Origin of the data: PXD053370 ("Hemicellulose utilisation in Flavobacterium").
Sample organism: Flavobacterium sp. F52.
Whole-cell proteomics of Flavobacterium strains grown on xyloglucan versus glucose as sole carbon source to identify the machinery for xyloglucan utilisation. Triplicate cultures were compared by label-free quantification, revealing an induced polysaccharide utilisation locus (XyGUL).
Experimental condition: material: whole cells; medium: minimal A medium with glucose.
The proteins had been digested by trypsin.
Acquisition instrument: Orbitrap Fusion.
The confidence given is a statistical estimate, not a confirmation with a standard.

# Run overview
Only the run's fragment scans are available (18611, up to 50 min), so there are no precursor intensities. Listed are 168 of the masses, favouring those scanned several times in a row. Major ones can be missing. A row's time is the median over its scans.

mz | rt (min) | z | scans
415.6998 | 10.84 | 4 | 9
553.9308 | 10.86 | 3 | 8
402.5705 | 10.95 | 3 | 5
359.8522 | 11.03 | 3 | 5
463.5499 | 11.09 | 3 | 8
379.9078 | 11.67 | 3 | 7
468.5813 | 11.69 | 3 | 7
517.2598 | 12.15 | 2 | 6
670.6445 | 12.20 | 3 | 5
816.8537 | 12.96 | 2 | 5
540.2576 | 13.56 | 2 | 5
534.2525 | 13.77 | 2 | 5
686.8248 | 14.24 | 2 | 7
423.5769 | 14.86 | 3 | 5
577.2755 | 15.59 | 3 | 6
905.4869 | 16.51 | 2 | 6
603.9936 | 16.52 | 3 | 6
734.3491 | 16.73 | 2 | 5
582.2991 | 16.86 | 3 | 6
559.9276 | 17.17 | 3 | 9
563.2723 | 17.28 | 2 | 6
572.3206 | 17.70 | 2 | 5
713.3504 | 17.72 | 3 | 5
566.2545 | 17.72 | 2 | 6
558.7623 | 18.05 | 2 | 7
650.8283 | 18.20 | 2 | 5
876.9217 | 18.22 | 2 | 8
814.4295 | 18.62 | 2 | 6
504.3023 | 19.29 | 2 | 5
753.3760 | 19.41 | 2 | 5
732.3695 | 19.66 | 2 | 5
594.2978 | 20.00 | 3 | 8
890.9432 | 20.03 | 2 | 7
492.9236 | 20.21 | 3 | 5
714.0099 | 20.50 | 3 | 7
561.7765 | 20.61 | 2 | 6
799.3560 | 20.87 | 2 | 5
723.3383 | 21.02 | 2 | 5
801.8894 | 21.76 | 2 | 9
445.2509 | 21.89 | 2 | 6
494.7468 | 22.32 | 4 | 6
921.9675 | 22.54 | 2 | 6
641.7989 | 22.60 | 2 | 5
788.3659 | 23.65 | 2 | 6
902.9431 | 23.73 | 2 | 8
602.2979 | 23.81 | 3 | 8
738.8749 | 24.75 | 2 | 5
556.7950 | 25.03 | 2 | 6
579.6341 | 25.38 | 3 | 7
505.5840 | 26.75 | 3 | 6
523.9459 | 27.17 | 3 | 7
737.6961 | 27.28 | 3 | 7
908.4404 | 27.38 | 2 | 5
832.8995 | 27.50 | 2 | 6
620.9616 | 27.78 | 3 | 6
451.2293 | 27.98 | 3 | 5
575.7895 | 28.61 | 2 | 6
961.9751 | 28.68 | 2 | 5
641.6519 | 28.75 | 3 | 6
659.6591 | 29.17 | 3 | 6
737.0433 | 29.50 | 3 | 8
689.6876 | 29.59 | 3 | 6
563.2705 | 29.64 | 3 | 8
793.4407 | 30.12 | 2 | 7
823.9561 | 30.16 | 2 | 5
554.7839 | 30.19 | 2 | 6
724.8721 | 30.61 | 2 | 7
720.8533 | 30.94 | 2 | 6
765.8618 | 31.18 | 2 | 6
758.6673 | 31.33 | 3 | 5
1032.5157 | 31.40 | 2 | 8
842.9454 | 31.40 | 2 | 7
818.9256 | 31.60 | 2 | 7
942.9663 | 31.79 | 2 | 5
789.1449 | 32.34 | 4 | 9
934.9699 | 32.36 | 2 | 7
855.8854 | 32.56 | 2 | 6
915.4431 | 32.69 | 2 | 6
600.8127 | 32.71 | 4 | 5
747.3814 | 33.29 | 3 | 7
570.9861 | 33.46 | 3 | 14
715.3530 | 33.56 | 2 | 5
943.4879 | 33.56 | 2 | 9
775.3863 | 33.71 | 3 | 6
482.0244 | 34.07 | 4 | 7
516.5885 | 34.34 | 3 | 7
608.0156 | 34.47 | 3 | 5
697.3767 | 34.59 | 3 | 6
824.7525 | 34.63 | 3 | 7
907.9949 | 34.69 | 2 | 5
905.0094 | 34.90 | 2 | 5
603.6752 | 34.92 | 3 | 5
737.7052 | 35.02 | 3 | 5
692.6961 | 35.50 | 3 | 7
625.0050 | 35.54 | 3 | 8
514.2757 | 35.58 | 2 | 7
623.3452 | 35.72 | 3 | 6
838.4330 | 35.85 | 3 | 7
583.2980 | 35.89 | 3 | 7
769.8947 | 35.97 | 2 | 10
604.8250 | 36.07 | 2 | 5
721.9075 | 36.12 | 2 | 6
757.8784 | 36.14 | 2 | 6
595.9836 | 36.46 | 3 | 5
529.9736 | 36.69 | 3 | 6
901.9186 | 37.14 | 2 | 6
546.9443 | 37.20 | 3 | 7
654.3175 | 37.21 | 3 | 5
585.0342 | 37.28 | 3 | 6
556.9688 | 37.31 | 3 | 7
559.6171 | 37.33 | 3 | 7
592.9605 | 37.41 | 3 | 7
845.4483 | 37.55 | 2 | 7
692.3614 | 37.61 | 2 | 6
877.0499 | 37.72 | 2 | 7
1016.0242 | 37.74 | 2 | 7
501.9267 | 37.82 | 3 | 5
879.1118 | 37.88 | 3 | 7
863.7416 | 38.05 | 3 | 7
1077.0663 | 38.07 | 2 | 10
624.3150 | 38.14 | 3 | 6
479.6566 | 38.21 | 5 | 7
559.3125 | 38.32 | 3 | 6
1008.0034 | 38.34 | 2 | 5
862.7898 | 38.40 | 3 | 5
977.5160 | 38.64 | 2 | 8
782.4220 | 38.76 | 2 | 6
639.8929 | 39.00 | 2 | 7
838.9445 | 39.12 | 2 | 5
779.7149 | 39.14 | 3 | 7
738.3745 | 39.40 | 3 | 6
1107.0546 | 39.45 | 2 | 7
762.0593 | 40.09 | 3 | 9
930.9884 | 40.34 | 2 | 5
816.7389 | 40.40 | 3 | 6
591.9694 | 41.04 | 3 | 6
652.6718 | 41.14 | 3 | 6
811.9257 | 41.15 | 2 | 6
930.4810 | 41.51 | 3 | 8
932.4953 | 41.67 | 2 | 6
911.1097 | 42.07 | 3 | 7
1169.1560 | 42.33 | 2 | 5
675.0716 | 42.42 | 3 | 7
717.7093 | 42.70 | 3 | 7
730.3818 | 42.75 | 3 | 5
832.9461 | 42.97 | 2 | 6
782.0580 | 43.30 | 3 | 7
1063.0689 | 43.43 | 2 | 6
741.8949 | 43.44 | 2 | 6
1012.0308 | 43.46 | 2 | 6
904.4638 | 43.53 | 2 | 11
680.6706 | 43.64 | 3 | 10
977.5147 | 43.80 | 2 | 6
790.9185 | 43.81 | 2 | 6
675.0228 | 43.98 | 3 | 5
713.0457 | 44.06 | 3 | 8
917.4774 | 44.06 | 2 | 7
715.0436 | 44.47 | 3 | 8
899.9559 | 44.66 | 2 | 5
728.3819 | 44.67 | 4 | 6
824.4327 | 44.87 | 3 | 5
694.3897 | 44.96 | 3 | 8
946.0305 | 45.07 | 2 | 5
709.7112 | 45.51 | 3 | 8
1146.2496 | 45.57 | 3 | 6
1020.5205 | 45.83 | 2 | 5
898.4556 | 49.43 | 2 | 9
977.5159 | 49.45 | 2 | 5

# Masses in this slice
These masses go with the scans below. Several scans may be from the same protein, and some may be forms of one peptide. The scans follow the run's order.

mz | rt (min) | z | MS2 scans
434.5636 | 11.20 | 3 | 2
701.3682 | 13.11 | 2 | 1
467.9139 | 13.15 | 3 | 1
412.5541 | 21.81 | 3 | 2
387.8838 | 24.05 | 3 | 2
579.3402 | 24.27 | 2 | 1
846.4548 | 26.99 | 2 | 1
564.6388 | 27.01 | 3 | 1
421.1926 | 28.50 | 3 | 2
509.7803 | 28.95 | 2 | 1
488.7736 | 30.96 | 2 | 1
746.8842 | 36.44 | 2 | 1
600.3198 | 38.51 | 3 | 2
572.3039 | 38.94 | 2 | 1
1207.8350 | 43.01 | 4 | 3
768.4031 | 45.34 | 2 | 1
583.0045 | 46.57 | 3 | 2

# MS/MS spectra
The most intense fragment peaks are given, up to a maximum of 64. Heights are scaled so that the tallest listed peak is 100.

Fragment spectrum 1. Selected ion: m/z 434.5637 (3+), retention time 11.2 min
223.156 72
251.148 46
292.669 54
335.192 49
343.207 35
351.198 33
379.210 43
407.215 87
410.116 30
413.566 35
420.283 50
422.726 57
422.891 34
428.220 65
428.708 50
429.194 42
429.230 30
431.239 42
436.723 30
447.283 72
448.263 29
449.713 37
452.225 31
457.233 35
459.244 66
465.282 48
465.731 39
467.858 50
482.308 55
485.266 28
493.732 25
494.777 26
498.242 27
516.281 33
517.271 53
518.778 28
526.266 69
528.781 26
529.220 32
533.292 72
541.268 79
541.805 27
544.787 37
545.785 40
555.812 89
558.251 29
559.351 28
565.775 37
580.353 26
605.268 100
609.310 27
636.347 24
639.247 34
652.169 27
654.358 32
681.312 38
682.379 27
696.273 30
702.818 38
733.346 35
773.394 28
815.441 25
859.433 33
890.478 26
Explained peaks: y5 = 605.268 | y9++ = 526.266 | b2 = 251.148 | b5++ = 292.669 | b7++ = 422.726 | y5-CH4SO = 541.268 | y8-CH4SO = 890.478 | b8-H2O++ = 457.233 | a2 = 223.156
What it could be:
  HIPVHIM[Oxidation]SSHK (0.90)

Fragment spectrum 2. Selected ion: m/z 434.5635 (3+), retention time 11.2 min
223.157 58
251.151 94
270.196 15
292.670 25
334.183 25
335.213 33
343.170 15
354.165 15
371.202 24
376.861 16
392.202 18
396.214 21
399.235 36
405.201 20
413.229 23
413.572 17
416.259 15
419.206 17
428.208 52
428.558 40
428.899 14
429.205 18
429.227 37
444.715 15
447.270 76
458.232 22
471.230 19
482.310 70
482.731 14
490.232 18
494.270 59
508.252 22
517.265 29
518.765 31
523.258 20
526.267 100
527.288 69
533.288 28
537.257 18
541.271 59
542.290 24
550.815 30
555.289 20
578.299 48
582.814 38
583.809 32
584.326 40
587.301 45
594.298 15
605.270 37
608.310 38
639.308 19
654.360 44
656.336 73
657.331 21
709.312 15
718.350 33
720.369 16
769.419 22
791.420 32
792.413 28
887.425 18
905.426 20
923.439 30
Same precursor as scan 1 and at about the same time. Recurring here: that scan's b2, b5++, y5 and y9++.
Explained peaks: y3 = 371.202 | y4 = 458.232 | y5 = 605.270 | y6 = 718.350 | y7++ = 428.208 | y9++ = 526.267 | y10++ = 582.814 | b2 = 251.151 | b4 = 447.270 | b5 = 584.326 | b5++ = 292.670 | b10++ = 578.299 | y5-CH4SO = 541.271 | y7-H2O++ = 419.206 | y9-CH4SO++ = 494.270 | y9-H2O++ = 517.265 | y10-CH4SO++ = 550.815 | a2 = 223.157 | parent-CH4SO+++ = 413.229 | parent-H2O+++ = 428.558
What it could be:
  HIPVHIM[Oxidation]SSHK (0.99)

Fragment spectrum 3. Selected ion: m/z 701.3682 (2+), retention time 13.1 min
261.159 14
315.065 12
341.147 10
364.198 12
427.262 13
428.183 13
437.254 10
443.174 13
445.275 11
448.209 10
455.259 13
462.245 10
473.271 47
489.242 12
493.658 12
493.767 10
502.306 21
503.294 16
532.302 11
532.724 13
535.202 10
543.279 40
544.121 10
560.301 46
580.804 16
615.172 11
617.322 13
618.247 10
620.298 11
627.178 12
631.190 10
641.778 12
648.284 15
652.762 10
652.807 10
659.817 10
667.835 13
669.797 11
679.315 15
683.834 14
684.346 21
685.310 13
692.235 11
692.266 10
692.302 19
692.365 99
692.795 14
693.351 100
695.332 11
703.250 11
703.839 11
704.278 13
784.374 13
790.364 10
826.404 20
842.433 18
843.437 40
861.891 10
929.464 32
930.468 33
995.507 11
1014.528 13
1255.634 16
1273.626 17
Explained peaks: y2 = 261.159 | y5 = 617.322 | y7 = 842.433 | y8 = 929.464 | y10++ = 543.279 | y12 = 1273.626 | b5 = 473.271 | b6 = 560.301 | b12 = 1255.634 | b5-H2O = 455.259 | b10-H2O = 995.507 | a5 = 445.275 | parent-H2O++ = 692.365 | int PQD = 341.147 | y8 isotope = 930.468
What it could be:
  KTSGVSPQDIQNK (0.99)

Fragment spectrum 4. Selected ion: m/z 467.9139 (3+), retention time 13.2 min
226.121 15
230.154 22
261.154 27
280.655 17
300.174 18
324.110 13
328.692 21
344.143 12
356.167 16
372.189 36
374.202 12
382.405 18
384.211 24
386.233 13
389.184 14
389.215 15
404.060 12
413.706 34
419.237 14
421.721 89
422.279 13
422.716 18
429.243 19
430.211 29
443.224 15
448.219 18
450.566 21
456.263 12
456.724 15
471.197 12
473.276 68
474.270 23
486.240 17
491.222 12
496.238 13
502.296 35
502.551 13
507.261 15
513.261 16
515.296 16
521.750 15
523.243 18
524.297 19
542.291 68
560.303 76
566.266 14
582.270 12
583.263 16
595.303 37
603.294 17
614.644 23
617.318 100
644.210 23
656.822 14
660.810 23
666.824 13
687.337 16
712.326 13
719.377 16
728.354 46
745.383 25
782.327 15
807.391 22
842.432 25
Same neutral mass as scan 3, in a different charge state and at about the same time. The peaks in common include scan 3's b5, b6, y2, y5 and y7.
Explained peaks: y2 = 261.154 | y3 = 389.215 | y4 = 502.296 | y5 = 617.318 | y6 = 745.383 | y7 = 842.432 | y7++ = 421.721 | b4 = 374.202 | b5 = 473.276 | b6 = 560.303 | b6++ = 280.655 | b10++ = 507.261 | y3-NH3 = 372.189 | y6-NH3 = 728.354 | y8-NH3++ = 456.724 | b6-H2O = 542.291
What it could be:
  KTSGVSPQDIQNK (0.99)

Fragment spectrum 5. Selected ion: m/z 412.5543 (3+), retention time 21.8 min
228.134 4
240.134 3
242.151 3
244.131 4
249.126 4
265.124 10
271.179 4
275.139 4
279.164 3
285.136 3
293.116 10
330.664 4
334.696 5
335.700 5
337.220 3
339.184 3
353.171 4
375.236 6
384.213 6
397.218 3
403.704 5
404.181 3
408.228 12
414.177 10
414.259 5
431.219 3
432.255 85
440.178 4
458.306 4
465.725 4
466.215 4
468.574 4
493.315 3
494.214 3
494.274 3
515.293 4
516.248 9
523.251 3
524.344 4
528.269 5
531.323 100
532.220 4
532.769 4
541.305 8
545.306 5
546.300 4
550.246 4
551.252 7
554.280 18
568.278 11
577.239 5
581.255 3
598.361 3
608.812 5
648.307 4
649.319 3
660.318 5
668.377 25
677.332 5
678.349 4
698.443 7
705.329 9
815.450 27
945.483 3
Explained peaks: y3 = 375.236 | y4 = 432.255 | y5 = 531.323 | y6 = 668.377 | y6++ = 334.696 | y7 = 815.450 | y7++ = 408.228 | y9++ = 554.280 | b4 = 568.278 | b5 = 705.329 | b5++ = 353.171 | b7++ = 431.219 | y2-NH3 = 271.179 | b2-NH3 = 275.139 | b3-NH3 = 404.181 | b4-NH3 = 551.252 | b8-H2O++ = 465.725 | b8-NH3++ = 466.215 | int FH = 285.136 | int EFH = 414.177 | int YEF = 440.178 | int YEFH = 577.239
What it could be:
  KYEFHVGSIR (0.99)

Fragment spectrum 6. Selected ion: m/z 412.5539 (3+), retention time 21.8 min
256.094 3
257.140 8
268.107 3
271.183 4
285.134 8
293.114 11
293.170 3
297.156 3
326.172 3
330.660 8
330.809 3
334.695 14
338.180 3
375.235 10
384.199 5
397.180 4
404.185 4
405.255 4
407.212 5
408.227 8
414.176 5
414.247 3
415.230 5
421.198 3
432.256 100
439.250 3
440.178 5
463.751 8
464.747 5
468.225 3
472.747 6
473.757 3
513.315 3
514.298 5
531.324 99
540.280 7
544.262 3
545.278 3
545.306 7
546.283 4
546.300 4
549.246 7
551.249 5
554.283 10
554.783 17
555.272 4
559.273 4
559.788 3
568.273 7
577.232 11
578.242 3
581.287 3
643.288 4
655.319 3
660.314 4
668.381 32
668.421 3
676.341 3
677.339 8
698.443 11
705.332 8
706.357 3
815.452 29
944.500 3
Same precursor as scan 5 and at about the same time. Shared peaks include that scan's y3, y4, y5, y6, y6++, y7, y7++ and y9++.
Explained peaks: y3 = 375.235 | y4 = 432.256 | y5 = 531.324 | y6 = 668.381 | y6++ = 334.695 | y7 = 815.452 | y7++ = 408.227 | y8 = 944.500 | y8++ = 472.747 | y9++ = 554.283 | b4 = 568.273 | b5 = 705.332 | y4-H2O = 414.247 | y4-NH3 = 415.230 | y5-H2O = 513.315 | y5-NH3 = 514.298 | y8-H2O++ = 463.751 | y9-H2O++ = 545.278 | b3-NH3 = 404.185 | b4-NH3 = 551.249 | a4 = 540.280 | a5 = 677.339 | int FH-CO = 257.140 | int FH = 285.134 | int YE = 293.114 | int EFH = 414.176 | int YEF = 440.178
What it could be:
  KYEFHVGSIR (0.99)

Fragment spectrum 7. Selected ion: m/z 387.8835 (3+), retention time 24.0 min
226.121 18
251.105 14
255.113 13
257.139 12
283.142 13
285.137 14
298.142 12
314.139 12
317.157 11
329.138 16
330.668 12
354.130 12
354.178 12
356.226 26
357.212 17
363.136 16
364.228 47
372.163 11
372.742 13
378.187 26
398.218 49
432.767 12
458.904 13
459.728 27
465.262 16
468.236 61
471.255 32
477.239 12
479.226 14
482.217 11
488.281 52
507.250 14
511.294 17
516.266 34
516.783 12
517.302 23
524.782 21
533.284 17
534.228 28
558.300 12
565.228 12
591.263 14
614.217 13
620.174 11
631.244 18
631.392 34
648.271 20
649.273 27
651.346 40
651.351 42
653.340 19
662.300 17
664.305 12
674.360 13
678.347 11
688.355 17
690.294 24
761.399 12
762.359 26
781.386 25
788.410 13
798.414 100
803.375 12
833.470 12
Explained peaks: y4 = 488.281 | y5 = 651.346 | y6 = 798.414 | y7++ = 468.236 | y8++ = 524.782 | b3 = 364.228 | b4 = 511.294 | b5 = 674.360 | b6 = 788.410 | y3-H2O = 356.226 | y3-NH3 = 357.212 | y4-NH3 = 471.255 | y6-NH3 = 781.386 | y7-NH3++ = 459.728 | y8-NH3++ = 516.266 | int LHF = 398.218
What it could be:
  LLHFYNQVK (0.99)

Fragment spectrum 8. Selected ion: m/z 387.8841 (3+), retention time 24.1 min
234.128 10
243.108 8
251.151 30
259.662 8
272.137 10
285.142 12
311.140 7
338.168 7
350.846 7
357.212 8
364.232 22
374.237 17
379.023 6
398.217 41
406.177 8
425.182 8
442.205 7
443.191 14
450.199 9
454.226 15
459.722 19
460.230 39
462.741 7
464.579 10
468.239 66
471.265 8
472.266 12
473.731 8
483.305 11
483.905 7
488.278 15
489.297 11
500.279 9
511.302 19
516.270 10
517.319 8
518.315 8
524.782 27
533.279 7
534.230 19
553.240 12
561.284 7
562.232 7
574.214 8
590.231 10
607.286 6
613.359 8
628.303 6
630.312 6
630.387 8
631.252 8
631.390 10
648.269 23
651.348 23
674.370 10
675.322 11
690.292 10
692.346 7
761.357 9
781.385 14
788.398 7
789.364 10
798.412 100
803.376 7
Same precursor as scan 7 and at about the same time. The peaks in common include scan 7's b4, b5, b6, y4, y5, y6, y7++ and y8++.
Explained peaks: y3 = 374.237 | y4 = 488.278 | y5 = 651.348 | y6 = 798.412 | y7++ = 468.239 | y8++ = 524.782 | b3 = 364.232 | b4 = 511.302 | b5 = 674.370 | b6 = 788.398 | y3-NH3 = 357.212 | y4-NH3 = 471.265 | y6-NH3 = 781.385 | y7-NH3++ = 459.722 | y8-NH3++ = 516.270 | a4 = 483.305 | int NQ = 243.108 | int LH = 251.151 | int FY = 311.140 | int LHF = 398.217 | int FYN = 425.182 | int FYNQ = 553.240 | int LHFY = 561.284
What it could be:
  LLHFYNQVK (0.99)

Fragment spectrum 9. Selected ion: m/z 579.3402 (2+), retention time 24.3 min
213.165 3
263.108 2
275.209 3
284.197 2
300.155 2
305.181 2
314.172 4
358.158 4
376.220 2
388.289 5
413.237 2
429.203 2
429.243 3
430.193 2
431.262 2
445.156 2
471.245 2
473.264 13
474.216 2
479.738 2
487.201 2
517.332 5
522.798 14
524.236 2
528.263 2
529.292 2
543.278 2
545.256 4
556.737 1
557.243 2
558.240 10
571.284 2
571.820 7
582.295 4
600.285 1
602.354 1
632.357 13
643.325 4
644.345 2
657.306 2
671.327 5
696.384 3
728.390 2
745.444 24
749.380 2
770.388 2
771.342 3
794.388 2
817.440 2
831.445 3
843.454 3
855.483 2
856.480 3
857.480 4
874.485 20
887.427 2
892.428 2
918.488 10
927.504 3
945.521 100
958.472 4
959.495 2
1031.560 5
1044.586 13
Explained peaks: y2 = 275.209 | y3 = 388.289 | y4 = 517.332 | y6 = 745.444 | y7 = 874.485 | y8 = 945.521 | y8++ = 473.264 | y9 = 1044.586 | y9++ = 522.798 | b3 = 284.197 | b4 = 413.237 | b7 = 770.388 | y7-H2O = 856.480 | y8-H2O = 927.504 | int VAE = 300.155 | int EVE = 358.158 | int VEEI = 471.245 | int EVEE = 487.201
What it could be:
  IVAEVEEIKK (0.75)
  IVAEVEELKK (0.25)
The sequence fits with Ile and with Leu.

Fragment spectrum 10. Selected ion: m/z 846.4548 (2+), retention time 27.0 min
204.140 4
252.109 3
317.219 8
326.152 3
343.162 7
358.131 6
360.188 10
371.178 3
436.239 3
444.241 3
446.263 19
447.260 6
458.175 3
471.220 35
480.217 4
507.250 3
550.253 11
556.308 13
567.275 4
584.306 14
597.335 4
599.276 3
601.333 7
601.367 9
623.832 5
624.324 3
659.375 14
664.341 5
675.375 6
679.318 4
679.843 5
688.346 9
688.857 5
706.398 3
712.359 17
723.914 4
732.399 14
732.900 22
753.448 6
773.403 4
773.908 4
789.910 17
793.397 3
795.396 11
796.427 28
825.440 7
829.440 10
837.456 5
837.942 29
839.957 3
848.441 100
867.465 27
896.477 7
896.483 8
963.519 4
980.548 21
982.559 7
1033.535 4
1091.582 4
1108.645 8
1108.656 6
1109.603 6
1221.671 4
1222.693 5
Explained peaks: y3 = 317.219 | y4 = 446.263 | y6 = 659.375 | y7 = 796.427 | y8 = 867.465 | y9 = 980.548 | y11 = 1221.671 | y12++ = 675.375 | y13++ = 732.399 | y14++ = 789.910 | b3 = 343.162 | b4 = 471.220 | b5 = 584.306 | b6 = 712.359 | b7 = 825.440 | b8 = 896.483 | b9 = 1033.535 | b11++ = 623.832 | b12++ = 688.346 | b14++ = 773.403 | y9-NH3 = 963.519 | y10-NH3 = 1091.582 | b5-NH3 = 567.275 | b12-NH3++ = 679.843 | a5 = 556.308 | parent-H2O++ = 837.456 | parent-NH3++ = 837.942 | int HN = 252.109 | int HNVE = 480.217 | y13++ isotope = 732.900 | b14++ isotope = 773.908
What it could be:
  LDNQIQIAHNVEIGK (0.99)

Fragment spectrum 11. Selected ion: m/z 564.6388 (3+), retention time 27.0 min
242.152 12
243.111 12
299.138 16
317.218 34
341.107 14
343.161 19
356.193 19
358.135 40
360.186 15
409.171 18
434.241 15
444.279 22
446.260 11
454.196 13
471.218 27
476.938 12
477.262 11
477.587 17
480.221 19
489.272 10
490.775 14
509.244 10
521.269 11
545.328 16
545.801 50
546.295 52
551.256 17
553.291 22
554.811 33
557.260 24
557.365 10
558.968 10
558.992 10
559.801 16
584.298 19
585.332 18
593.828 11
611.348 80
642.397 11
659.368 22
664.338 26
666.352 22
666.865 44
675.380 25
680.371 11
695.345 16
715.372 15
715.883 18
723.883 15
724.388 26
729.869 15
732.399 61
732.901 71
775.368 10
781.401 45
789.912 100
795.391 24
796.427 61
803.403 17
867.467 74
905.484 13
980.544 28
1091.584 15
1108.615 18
The same neutral mass as scan 10, in a different charge state and at about the same time. Shared peaks include that scan's y4, y6, y7, y8, y9, y12++, y13++ and y14++.
Explained peaks: y3 = 317.218 | y4 = 446.260 | y5 = 545.328 | y6 = 659.368 | y7 = 796.427 | y8 = 867.467 | y8++ = 434.241 | y9 = 980.544 | y9++ = 490.775 | y10 = 1108.615 | y10++ = 554.811 | y11++ = 611.348 | y12++ = 675.380 | y13++ = 732.399 | y14++ = 789.912 | b3 = 343.161 | b4 = 471.218 | b5 = 584.298 | y10-NH3 = 1091.584 | y10-H2O++ = 545.801 | y10-NH3++ = 546.295 | y12-NH3++ = 666.865 | y13-NH3++ = 723.883 | y14-NH3++ = 781.401 | b4-NH3 = 454.196 | parent-NH3+++ = 558.968 | int NQI = 356.193 | int DNQ = 358.135 | int HNVE = 480.221 | y13++ isotope = 732.901
What it could be:
  LDNQIQIAHNVEIGK (0.99)

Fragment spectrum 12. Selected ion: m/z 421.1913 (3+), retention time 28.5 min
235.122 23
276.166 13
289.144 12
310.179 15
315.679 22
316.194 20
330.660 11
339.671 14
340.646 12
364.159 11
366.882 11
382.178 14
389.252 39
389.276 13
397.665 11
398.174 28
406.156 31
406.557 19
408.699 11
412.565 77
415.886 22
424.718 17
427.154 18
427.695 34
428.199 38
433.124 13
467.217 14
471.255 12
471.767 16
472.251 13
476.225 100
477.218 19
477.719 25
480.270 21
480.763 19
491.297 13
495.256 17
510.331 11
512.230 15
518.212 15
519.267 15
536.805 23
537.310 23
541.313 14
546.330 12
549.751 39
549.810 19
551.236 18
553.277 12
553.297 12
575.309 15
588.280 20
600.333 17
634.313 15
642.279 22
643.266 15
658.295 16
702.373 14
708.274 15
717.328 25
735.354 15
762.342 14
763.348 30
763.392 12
Explained peaks: y2 = 310.179 | y4 = 588.280 | y5 = 717.328 | y6++ = 427.695 | y7++ = 476.225 | y8++ = 549.751 | y7-H2O++ = 467.217
What it could be:
  YFPHEFMYK (0.90)

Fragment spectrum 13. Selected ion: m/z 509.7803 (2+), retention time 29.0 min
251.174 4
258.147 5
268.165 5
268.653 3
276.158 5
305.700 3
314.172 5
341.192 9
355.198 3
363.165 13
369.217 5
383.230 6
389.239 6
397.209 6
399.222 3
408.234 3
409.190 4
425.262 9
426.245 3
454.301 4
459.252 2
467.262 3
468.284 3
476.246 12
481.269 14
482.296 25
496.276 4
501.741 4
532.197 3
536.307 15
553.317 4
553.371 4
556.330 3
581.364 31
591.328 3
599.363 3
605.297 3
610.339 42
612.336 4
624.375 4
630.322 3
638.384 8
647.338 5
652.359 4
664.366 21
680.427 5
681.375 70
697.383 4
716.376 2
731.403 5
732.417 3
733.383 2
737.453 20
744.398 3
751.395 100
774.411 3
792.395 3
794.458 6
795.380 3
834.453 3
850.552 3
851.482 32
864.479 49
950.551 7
Explained peaks: y2 = 276.158 | y3 = 389.239 | y4 = 536.307 | y4++ = 268.653 | y5 = 664.366 | y6 = 751.395 | y7 = 864.479 | y8++ = 481.269 | b3 = 268.165 | b4 = 355.198 | b6 = 630.322 | y2-H2O = 258.147 | y5-NH3 = 647.338 | y6-H2O = 733.383 | int SQF = 363.165 | int ISQF = 476.246
What it could be:
  GPISQFIEK (0.99)

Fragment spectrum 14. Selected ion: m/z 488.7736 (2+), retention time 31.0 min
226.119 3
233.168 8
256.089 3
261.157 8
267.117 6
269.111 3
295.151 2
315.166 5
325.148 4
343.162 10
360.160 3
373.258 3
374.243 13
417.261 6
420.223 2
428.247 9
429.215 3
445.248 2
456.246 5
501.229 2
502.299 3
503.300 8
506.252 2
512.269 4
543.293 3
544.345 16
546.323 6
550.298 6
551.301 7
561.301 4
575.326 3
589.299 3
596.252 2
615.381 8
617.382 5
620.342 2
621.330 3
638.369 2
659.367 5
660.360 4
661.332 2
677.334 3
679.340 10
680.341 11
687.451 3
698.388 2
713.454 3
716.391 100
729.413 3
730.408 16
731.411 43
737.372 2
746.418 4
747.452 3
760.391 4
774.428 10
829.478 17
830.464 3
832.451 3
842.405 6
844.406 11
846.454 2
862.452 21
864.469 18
Explained peaks: y3 = 374.243 | y5 = 544.345 | y6 = 659.367 | y8 = 829.478 | b2 = 261.157 | b7 = 716.391 | b7-H2O = 698.388 | a2 = 233.168 | int LGDG = 343.162
What it could be:
  FLGDGLINK (0.99)

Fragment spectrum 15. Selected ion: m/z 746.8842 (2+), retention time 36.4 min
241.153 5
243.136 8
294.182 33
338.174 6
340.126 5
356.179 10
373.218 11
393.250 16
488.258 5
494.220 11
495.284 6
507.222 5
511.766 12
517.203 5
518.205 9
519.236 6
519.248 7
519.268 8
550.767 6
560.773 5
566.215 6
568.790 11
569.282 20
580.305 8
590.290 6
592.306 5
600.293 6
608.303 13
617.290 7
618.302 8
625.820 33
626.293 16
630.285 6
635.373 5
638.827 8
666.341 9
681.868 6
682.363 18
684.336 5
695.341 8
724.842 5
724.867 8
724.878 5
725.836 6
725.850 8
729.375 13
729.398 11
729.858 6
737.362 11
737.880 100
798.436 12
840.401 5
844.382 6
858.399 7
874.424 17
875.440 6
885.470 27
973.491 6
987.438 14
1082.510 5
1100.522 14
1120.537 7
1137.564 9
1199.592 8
Explained peaks: y2 = 294.182 | y3 = 393.250 | y5 = 635.373 | y6 = 798.436 | y7 = 885.470 | y8++ = 511.766 | y9 = 1137.564 | y9++ = 569.282 | y10++ = 625.820 | y11++ = 682.363 | b2 = 243.136 | b5 = 608.303 | b6 = 695.341 | b7 = 858.399 | b8 = 987.438 | b8++ = 494.220 | b9 = 1100.522 | b9++ = 550.767 | b10 = 1199.592 | b10++ = 600.293 | y9-NH3 = 1120.537 | y9-NH3++ = 560.773 | b5-H2O = 590.290 | b7-H2O = 840.401 | b9-H2O = 1082.510 | a5 = 580.305 | parent-H2O++ = 737.880 | int DHS = 340.126 | int HSYE = 517.203
What it could be:
  ELIDHSYELVFK (0.99)

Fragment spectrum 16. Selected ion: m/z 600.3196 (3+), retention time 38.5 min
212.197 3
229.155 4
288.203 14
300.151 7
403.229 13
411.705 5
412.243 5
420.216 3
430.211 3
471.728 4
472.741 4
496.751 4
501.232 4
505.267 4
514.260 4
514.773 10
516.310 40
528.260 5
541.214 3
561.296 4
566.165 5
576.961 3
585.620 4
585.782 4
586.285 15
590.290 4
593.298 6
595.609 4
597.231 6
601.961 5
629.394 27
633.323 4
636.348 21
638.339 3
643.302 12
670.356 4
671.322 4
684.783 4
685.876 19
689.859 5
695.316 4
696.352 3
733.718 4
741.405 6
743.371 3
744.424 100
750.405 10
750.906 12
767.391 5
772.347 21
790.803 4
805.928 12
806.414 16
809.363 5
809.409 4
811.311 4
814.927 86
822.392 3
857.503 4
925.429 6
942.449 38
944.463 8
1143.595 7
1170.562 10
Explained peaks: y2 = 288.203 | y3 = 403.229 | y4 = 516.310 | y5 = 629.394 | y6 = 744.424 | y7 = 857.503 | y10 = 1143.595 | y11++ = 636.348 | y12++ = 685.876 | y13++ = 750.405 | y14++ = 814.927 | b3 = 300.151 | b5 = 528.260 | b9 = 942.449 | b9++ = 471.728 | b11 = 1170.562 | b11++ = 585.782 | y13-H2O++ = 741.405 | y14-H2O++ = 805.928 | y14-NH3++ = 806.414 | b6-H2O = 638.339 | b7-NH3 = 696.352 | b8-H2O = 809.409 | b9-NH3 = 925.429 | b12-H2O++ = 633.323 | b13-H2O++ = 689.859 | y13++ isotope = 750.906
What it could be:
  GIEEVKGNDIDILDLR (0.99)

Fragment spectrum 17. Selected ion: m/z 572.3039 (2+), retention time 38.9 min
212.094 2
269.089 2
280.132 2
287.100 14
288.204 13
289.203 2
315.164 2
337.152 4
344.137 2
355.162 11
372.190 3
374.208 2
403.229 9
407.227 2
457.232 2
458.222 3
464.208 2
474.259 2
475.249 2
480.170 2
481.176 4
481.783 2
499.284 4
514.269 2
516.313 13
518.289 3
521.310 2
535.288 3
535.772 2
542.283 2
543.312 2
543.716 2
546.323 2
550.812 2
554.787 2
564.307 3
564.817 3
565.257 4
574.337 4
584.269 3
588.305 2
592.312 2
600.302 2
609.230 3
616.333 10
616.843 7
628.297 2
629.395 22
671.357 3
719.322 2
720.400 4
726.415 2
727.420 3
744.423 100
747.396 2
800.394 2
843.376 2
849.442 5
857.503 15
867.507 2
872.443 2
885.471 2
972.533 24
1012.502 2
Compared with scan 16, the neutral mass is about 655.34 Da lighter. The peaks in common include that scan's y2, y3, y4, y5, y6 and y7. Shifted by that mass: that scan's b9 to 287.100 (b3 here).
Explained peaks: y2 = 288.204 | y3 = 403.229 | y4 = 516.313 | y5 = 629.395 | y6 = 744.423 | y7 = 857.503 | y8 = 972.533 | b3 = 287.100 | b6 = 628.297 | y4-NH3 = 499.284 | y6-H2O = 726.415 | y9-NH3++ = 535.288 | b3-H2O = 269.089 | a6 = 600.302 | int DIDI = 457.232
What it could be:
  GNDIDILDLR (0.99)

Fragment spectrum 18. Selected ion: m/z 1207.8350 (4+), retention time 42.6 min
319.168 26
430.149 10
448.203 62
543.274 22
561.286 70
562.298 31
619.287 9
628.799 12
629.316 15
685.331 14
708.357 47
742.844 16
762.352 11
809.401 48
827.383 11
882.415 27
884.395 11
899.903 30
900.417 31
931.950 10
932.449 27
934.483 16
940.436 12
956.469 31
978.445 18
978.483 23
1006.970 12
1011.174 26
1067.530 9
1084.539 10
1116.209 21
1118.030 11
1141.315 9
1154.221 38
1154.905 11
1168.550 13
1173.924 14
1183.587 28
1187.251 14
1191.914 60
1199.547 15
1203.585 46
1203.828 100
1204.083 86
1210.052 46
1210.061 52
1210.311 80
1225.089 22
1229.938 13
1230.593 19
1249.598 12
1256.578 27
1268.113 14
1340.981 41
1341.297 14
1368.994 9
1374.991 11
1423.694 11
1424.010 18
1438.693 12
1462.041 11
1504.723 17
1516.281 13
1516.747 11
Explained peaks: no assignments
What it could be: no confident match

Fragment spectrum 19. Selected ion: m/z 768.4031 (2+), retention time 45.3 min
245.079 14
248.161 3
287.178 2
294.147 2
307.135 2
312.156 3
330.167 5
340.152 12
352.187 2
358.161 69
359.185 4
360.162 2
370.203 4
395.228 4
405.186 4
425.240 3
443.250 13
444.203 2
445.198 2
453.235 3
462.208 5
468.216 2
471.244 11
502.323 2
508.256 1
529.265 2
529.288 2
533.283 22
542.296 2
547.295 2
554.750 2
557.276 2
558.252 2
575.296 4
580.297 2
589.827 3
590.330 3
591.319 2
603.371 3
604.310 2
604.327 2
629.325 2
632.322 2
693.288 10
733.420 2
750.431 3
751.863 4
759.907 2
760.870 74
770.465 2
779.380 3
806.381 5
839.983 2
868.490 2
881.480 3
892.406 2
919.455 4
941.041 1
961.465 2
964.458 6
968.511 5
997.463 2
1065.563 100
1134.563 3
Explained peaks: y4 = 502.323 | y5 = 603.371 | y6 = 750.431 | y7 = 881.480 | y8 = 968.511 | y9 = 1065.563 | y9++ = 533.283 | y10++ = 589.827 | b2 = 245.079 | b3 = 358.161 | b4 = 471.244 | b3-H2O = 340.152 | b4-H2O = 453.235 | a3 = 330.167 | a4 = 443.250 | int PSMFTE = 693.288 | y10++ isotope = 590.330
What it could be:
  EDLIPSMFTEILK (0.99)

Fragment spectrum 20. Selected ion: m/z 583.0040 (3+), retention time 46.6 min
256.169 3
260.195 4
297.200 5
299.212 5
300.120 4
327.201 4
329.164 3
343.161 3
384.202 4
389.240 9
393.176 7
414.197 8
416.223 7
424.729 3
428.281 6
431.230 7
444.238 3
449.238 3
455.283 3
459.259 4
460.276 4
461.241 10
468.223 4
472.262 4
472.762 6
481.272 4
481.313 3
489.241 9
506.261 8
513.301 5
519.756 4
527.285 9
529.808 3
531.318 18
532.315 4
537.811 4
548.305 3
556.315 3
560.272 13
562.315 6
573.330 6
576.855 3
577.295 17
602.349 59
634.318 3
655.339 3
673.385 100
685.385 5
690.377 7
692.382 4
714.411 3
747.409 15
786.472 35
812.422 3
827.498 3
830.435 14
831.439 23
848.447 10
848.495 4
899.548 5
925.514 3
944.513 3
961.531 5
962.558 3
Explained peaks: y2 = 260.195 | y3 = 389.240 | y4 = 460.276 | y5 = 531.318 | y6 = 602.349 | y7 = 673.385 | y8 = 786.472 | y9 = 899.548 | b3 = 393.176 | b4 = 506.261 | b5 = 577.295 | b6 = 690.377 | b7 = 747.409 | b8 = 848.447 | b9 = 961.531 | y5-H2O = 513.301 | y12-H2O++ = 576.855 | b4-NH3 = 489.241 | b5-NH3 = 560.272 | b8-H2O = 830.435 | b9-NH3 = 944.513 | int LAAA = 327.201 | int AAAE = 343.161 | int TYIA = 449.238
What it could be:
  QTYIALGTLLAAAAELK (0.99)

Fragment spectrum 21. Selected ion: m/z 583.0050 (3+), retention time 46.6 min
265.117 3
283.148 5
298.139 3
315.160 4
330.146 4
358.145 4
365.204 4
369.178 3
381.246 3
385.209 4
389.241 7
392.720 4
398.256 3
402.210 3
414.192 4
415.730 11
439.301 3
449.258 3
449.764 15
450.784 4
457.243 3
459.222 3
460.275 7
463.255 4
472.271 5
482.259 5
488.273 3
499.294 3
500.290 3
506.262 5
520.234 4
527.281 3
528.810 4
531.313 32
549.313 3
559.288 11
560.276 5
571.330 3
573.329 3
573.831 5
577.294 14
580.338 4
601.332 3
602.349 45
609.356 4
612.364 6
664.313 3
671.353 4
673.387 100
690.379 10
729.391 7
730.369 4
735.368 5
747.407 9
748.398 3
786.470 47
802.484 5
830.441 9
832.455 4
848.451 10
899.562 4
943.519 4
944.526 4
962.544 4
Same precursor as scan 20 and at about the same time. The peaks in common include that scan's b8, y3, y4, y5, y6, y7, y8 and y9.
Explained peaks: y3 = 389.241 | y4 = 460.275 | y5 = 531.313 | y6 = 602.349 | y7 = 673.387 | y8 = 786.470 | y9 = 899.562 | b4 = 506.262 | b5 = 577.294 | b6 = 690.379 | b7 = 747.407 | b8 = 848.451 | y13-H2O++ = 612.364 | b5-H2O = 559.288 | b5-NH3 = 560.276 | b7-H2O = 729.391 | b7-NH3 = 730.369 | b8-H2O = 830.441 | b9-H2O = 943.519 | int TY = 265.117 | int AAEL = 385.209 | b9-H2O isotope = 944.526
What it could be:
  QTYIALGTLLAAAAELK (0.99)

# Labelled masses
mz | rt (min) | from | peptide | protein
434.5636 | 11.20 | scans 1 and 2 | HIPVHIM[Oxidation]SSHK | -
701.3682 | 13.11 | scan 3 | KTSGVSPQDIQNK | -
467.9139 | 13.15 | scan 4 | KTSGVSPQDIQNK | -
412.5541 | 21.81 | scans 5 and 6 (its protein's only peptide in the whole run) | KYEFHVGSIR | Membrane associated serine protease, rhomboid family (A0ABY0M500) (rests on one peptide)
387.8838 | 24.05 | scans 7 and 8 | LLHFYNQVK | lpxD
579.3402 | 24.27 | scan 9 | IVAEVEEIKK (I or L uncertain) | lpxD
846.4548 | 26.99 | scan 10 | LDNQIQIAHNVEIGK | lpxD
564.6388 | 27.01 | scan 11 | LDNQIQIAHNVEIGK | lpxD
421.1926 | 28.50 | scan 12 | YFPHEFMYK | Deoxyhypusine synthase (A0A444VYJ5)
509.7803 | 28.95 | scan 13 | GPISQFIEK | Deoxyhypusine synthase (A0A444VYJ5)
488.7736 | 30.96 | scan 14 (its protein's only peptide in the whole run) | FLGDGLINK | Major facilitator transporter (A0A444W2Y7) (rests on one peptide)
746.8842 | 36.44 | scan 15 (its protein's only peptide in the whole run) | ELIDHSYELVFK | DUF419 domain containing protein (A0A444W2V0) (rests on one peptide)
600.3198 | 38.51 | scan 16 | GIEEVKGNDIDILDLR | rsfS
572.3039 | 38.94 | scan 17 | GNDIDILDLR | rsfS
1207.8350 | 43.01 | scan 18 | no label | -
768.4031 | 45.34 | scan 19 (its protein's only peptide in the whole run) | EDLIPSMFTEILK | Uncharacterized protein (A0AAC9D107) (rests on one peptide)
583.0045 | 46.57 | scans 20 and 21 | QTYIALGTLLAAAAELK | -

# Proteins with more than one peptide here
- Scans 7, 8, 9, 10 and 11: 3 peptides of UDP-3-O-acylglucosamine N-acyltransferase (lpxD, A0A444VYJ1, Flavobacterium anhuiense). These scans cover residues 87-95, 233-247 and 327-336 of its 347 residues.
- Scans 12 and 13: 2 peptides of Deoxyhypusine synthase (NU08_2286, A0A444VYJ5, Flavobacterium anhuiense). These scans cover residues 3-11 and 144-152 of its 322 residues.
- Scans 16 and 17: 2 peptides of Ribosomal silencing factor RsfS (rsfS, A0A444VUI6, Flavobacterium anhuiense). These scans cover residues 18-33 of its 123 residues.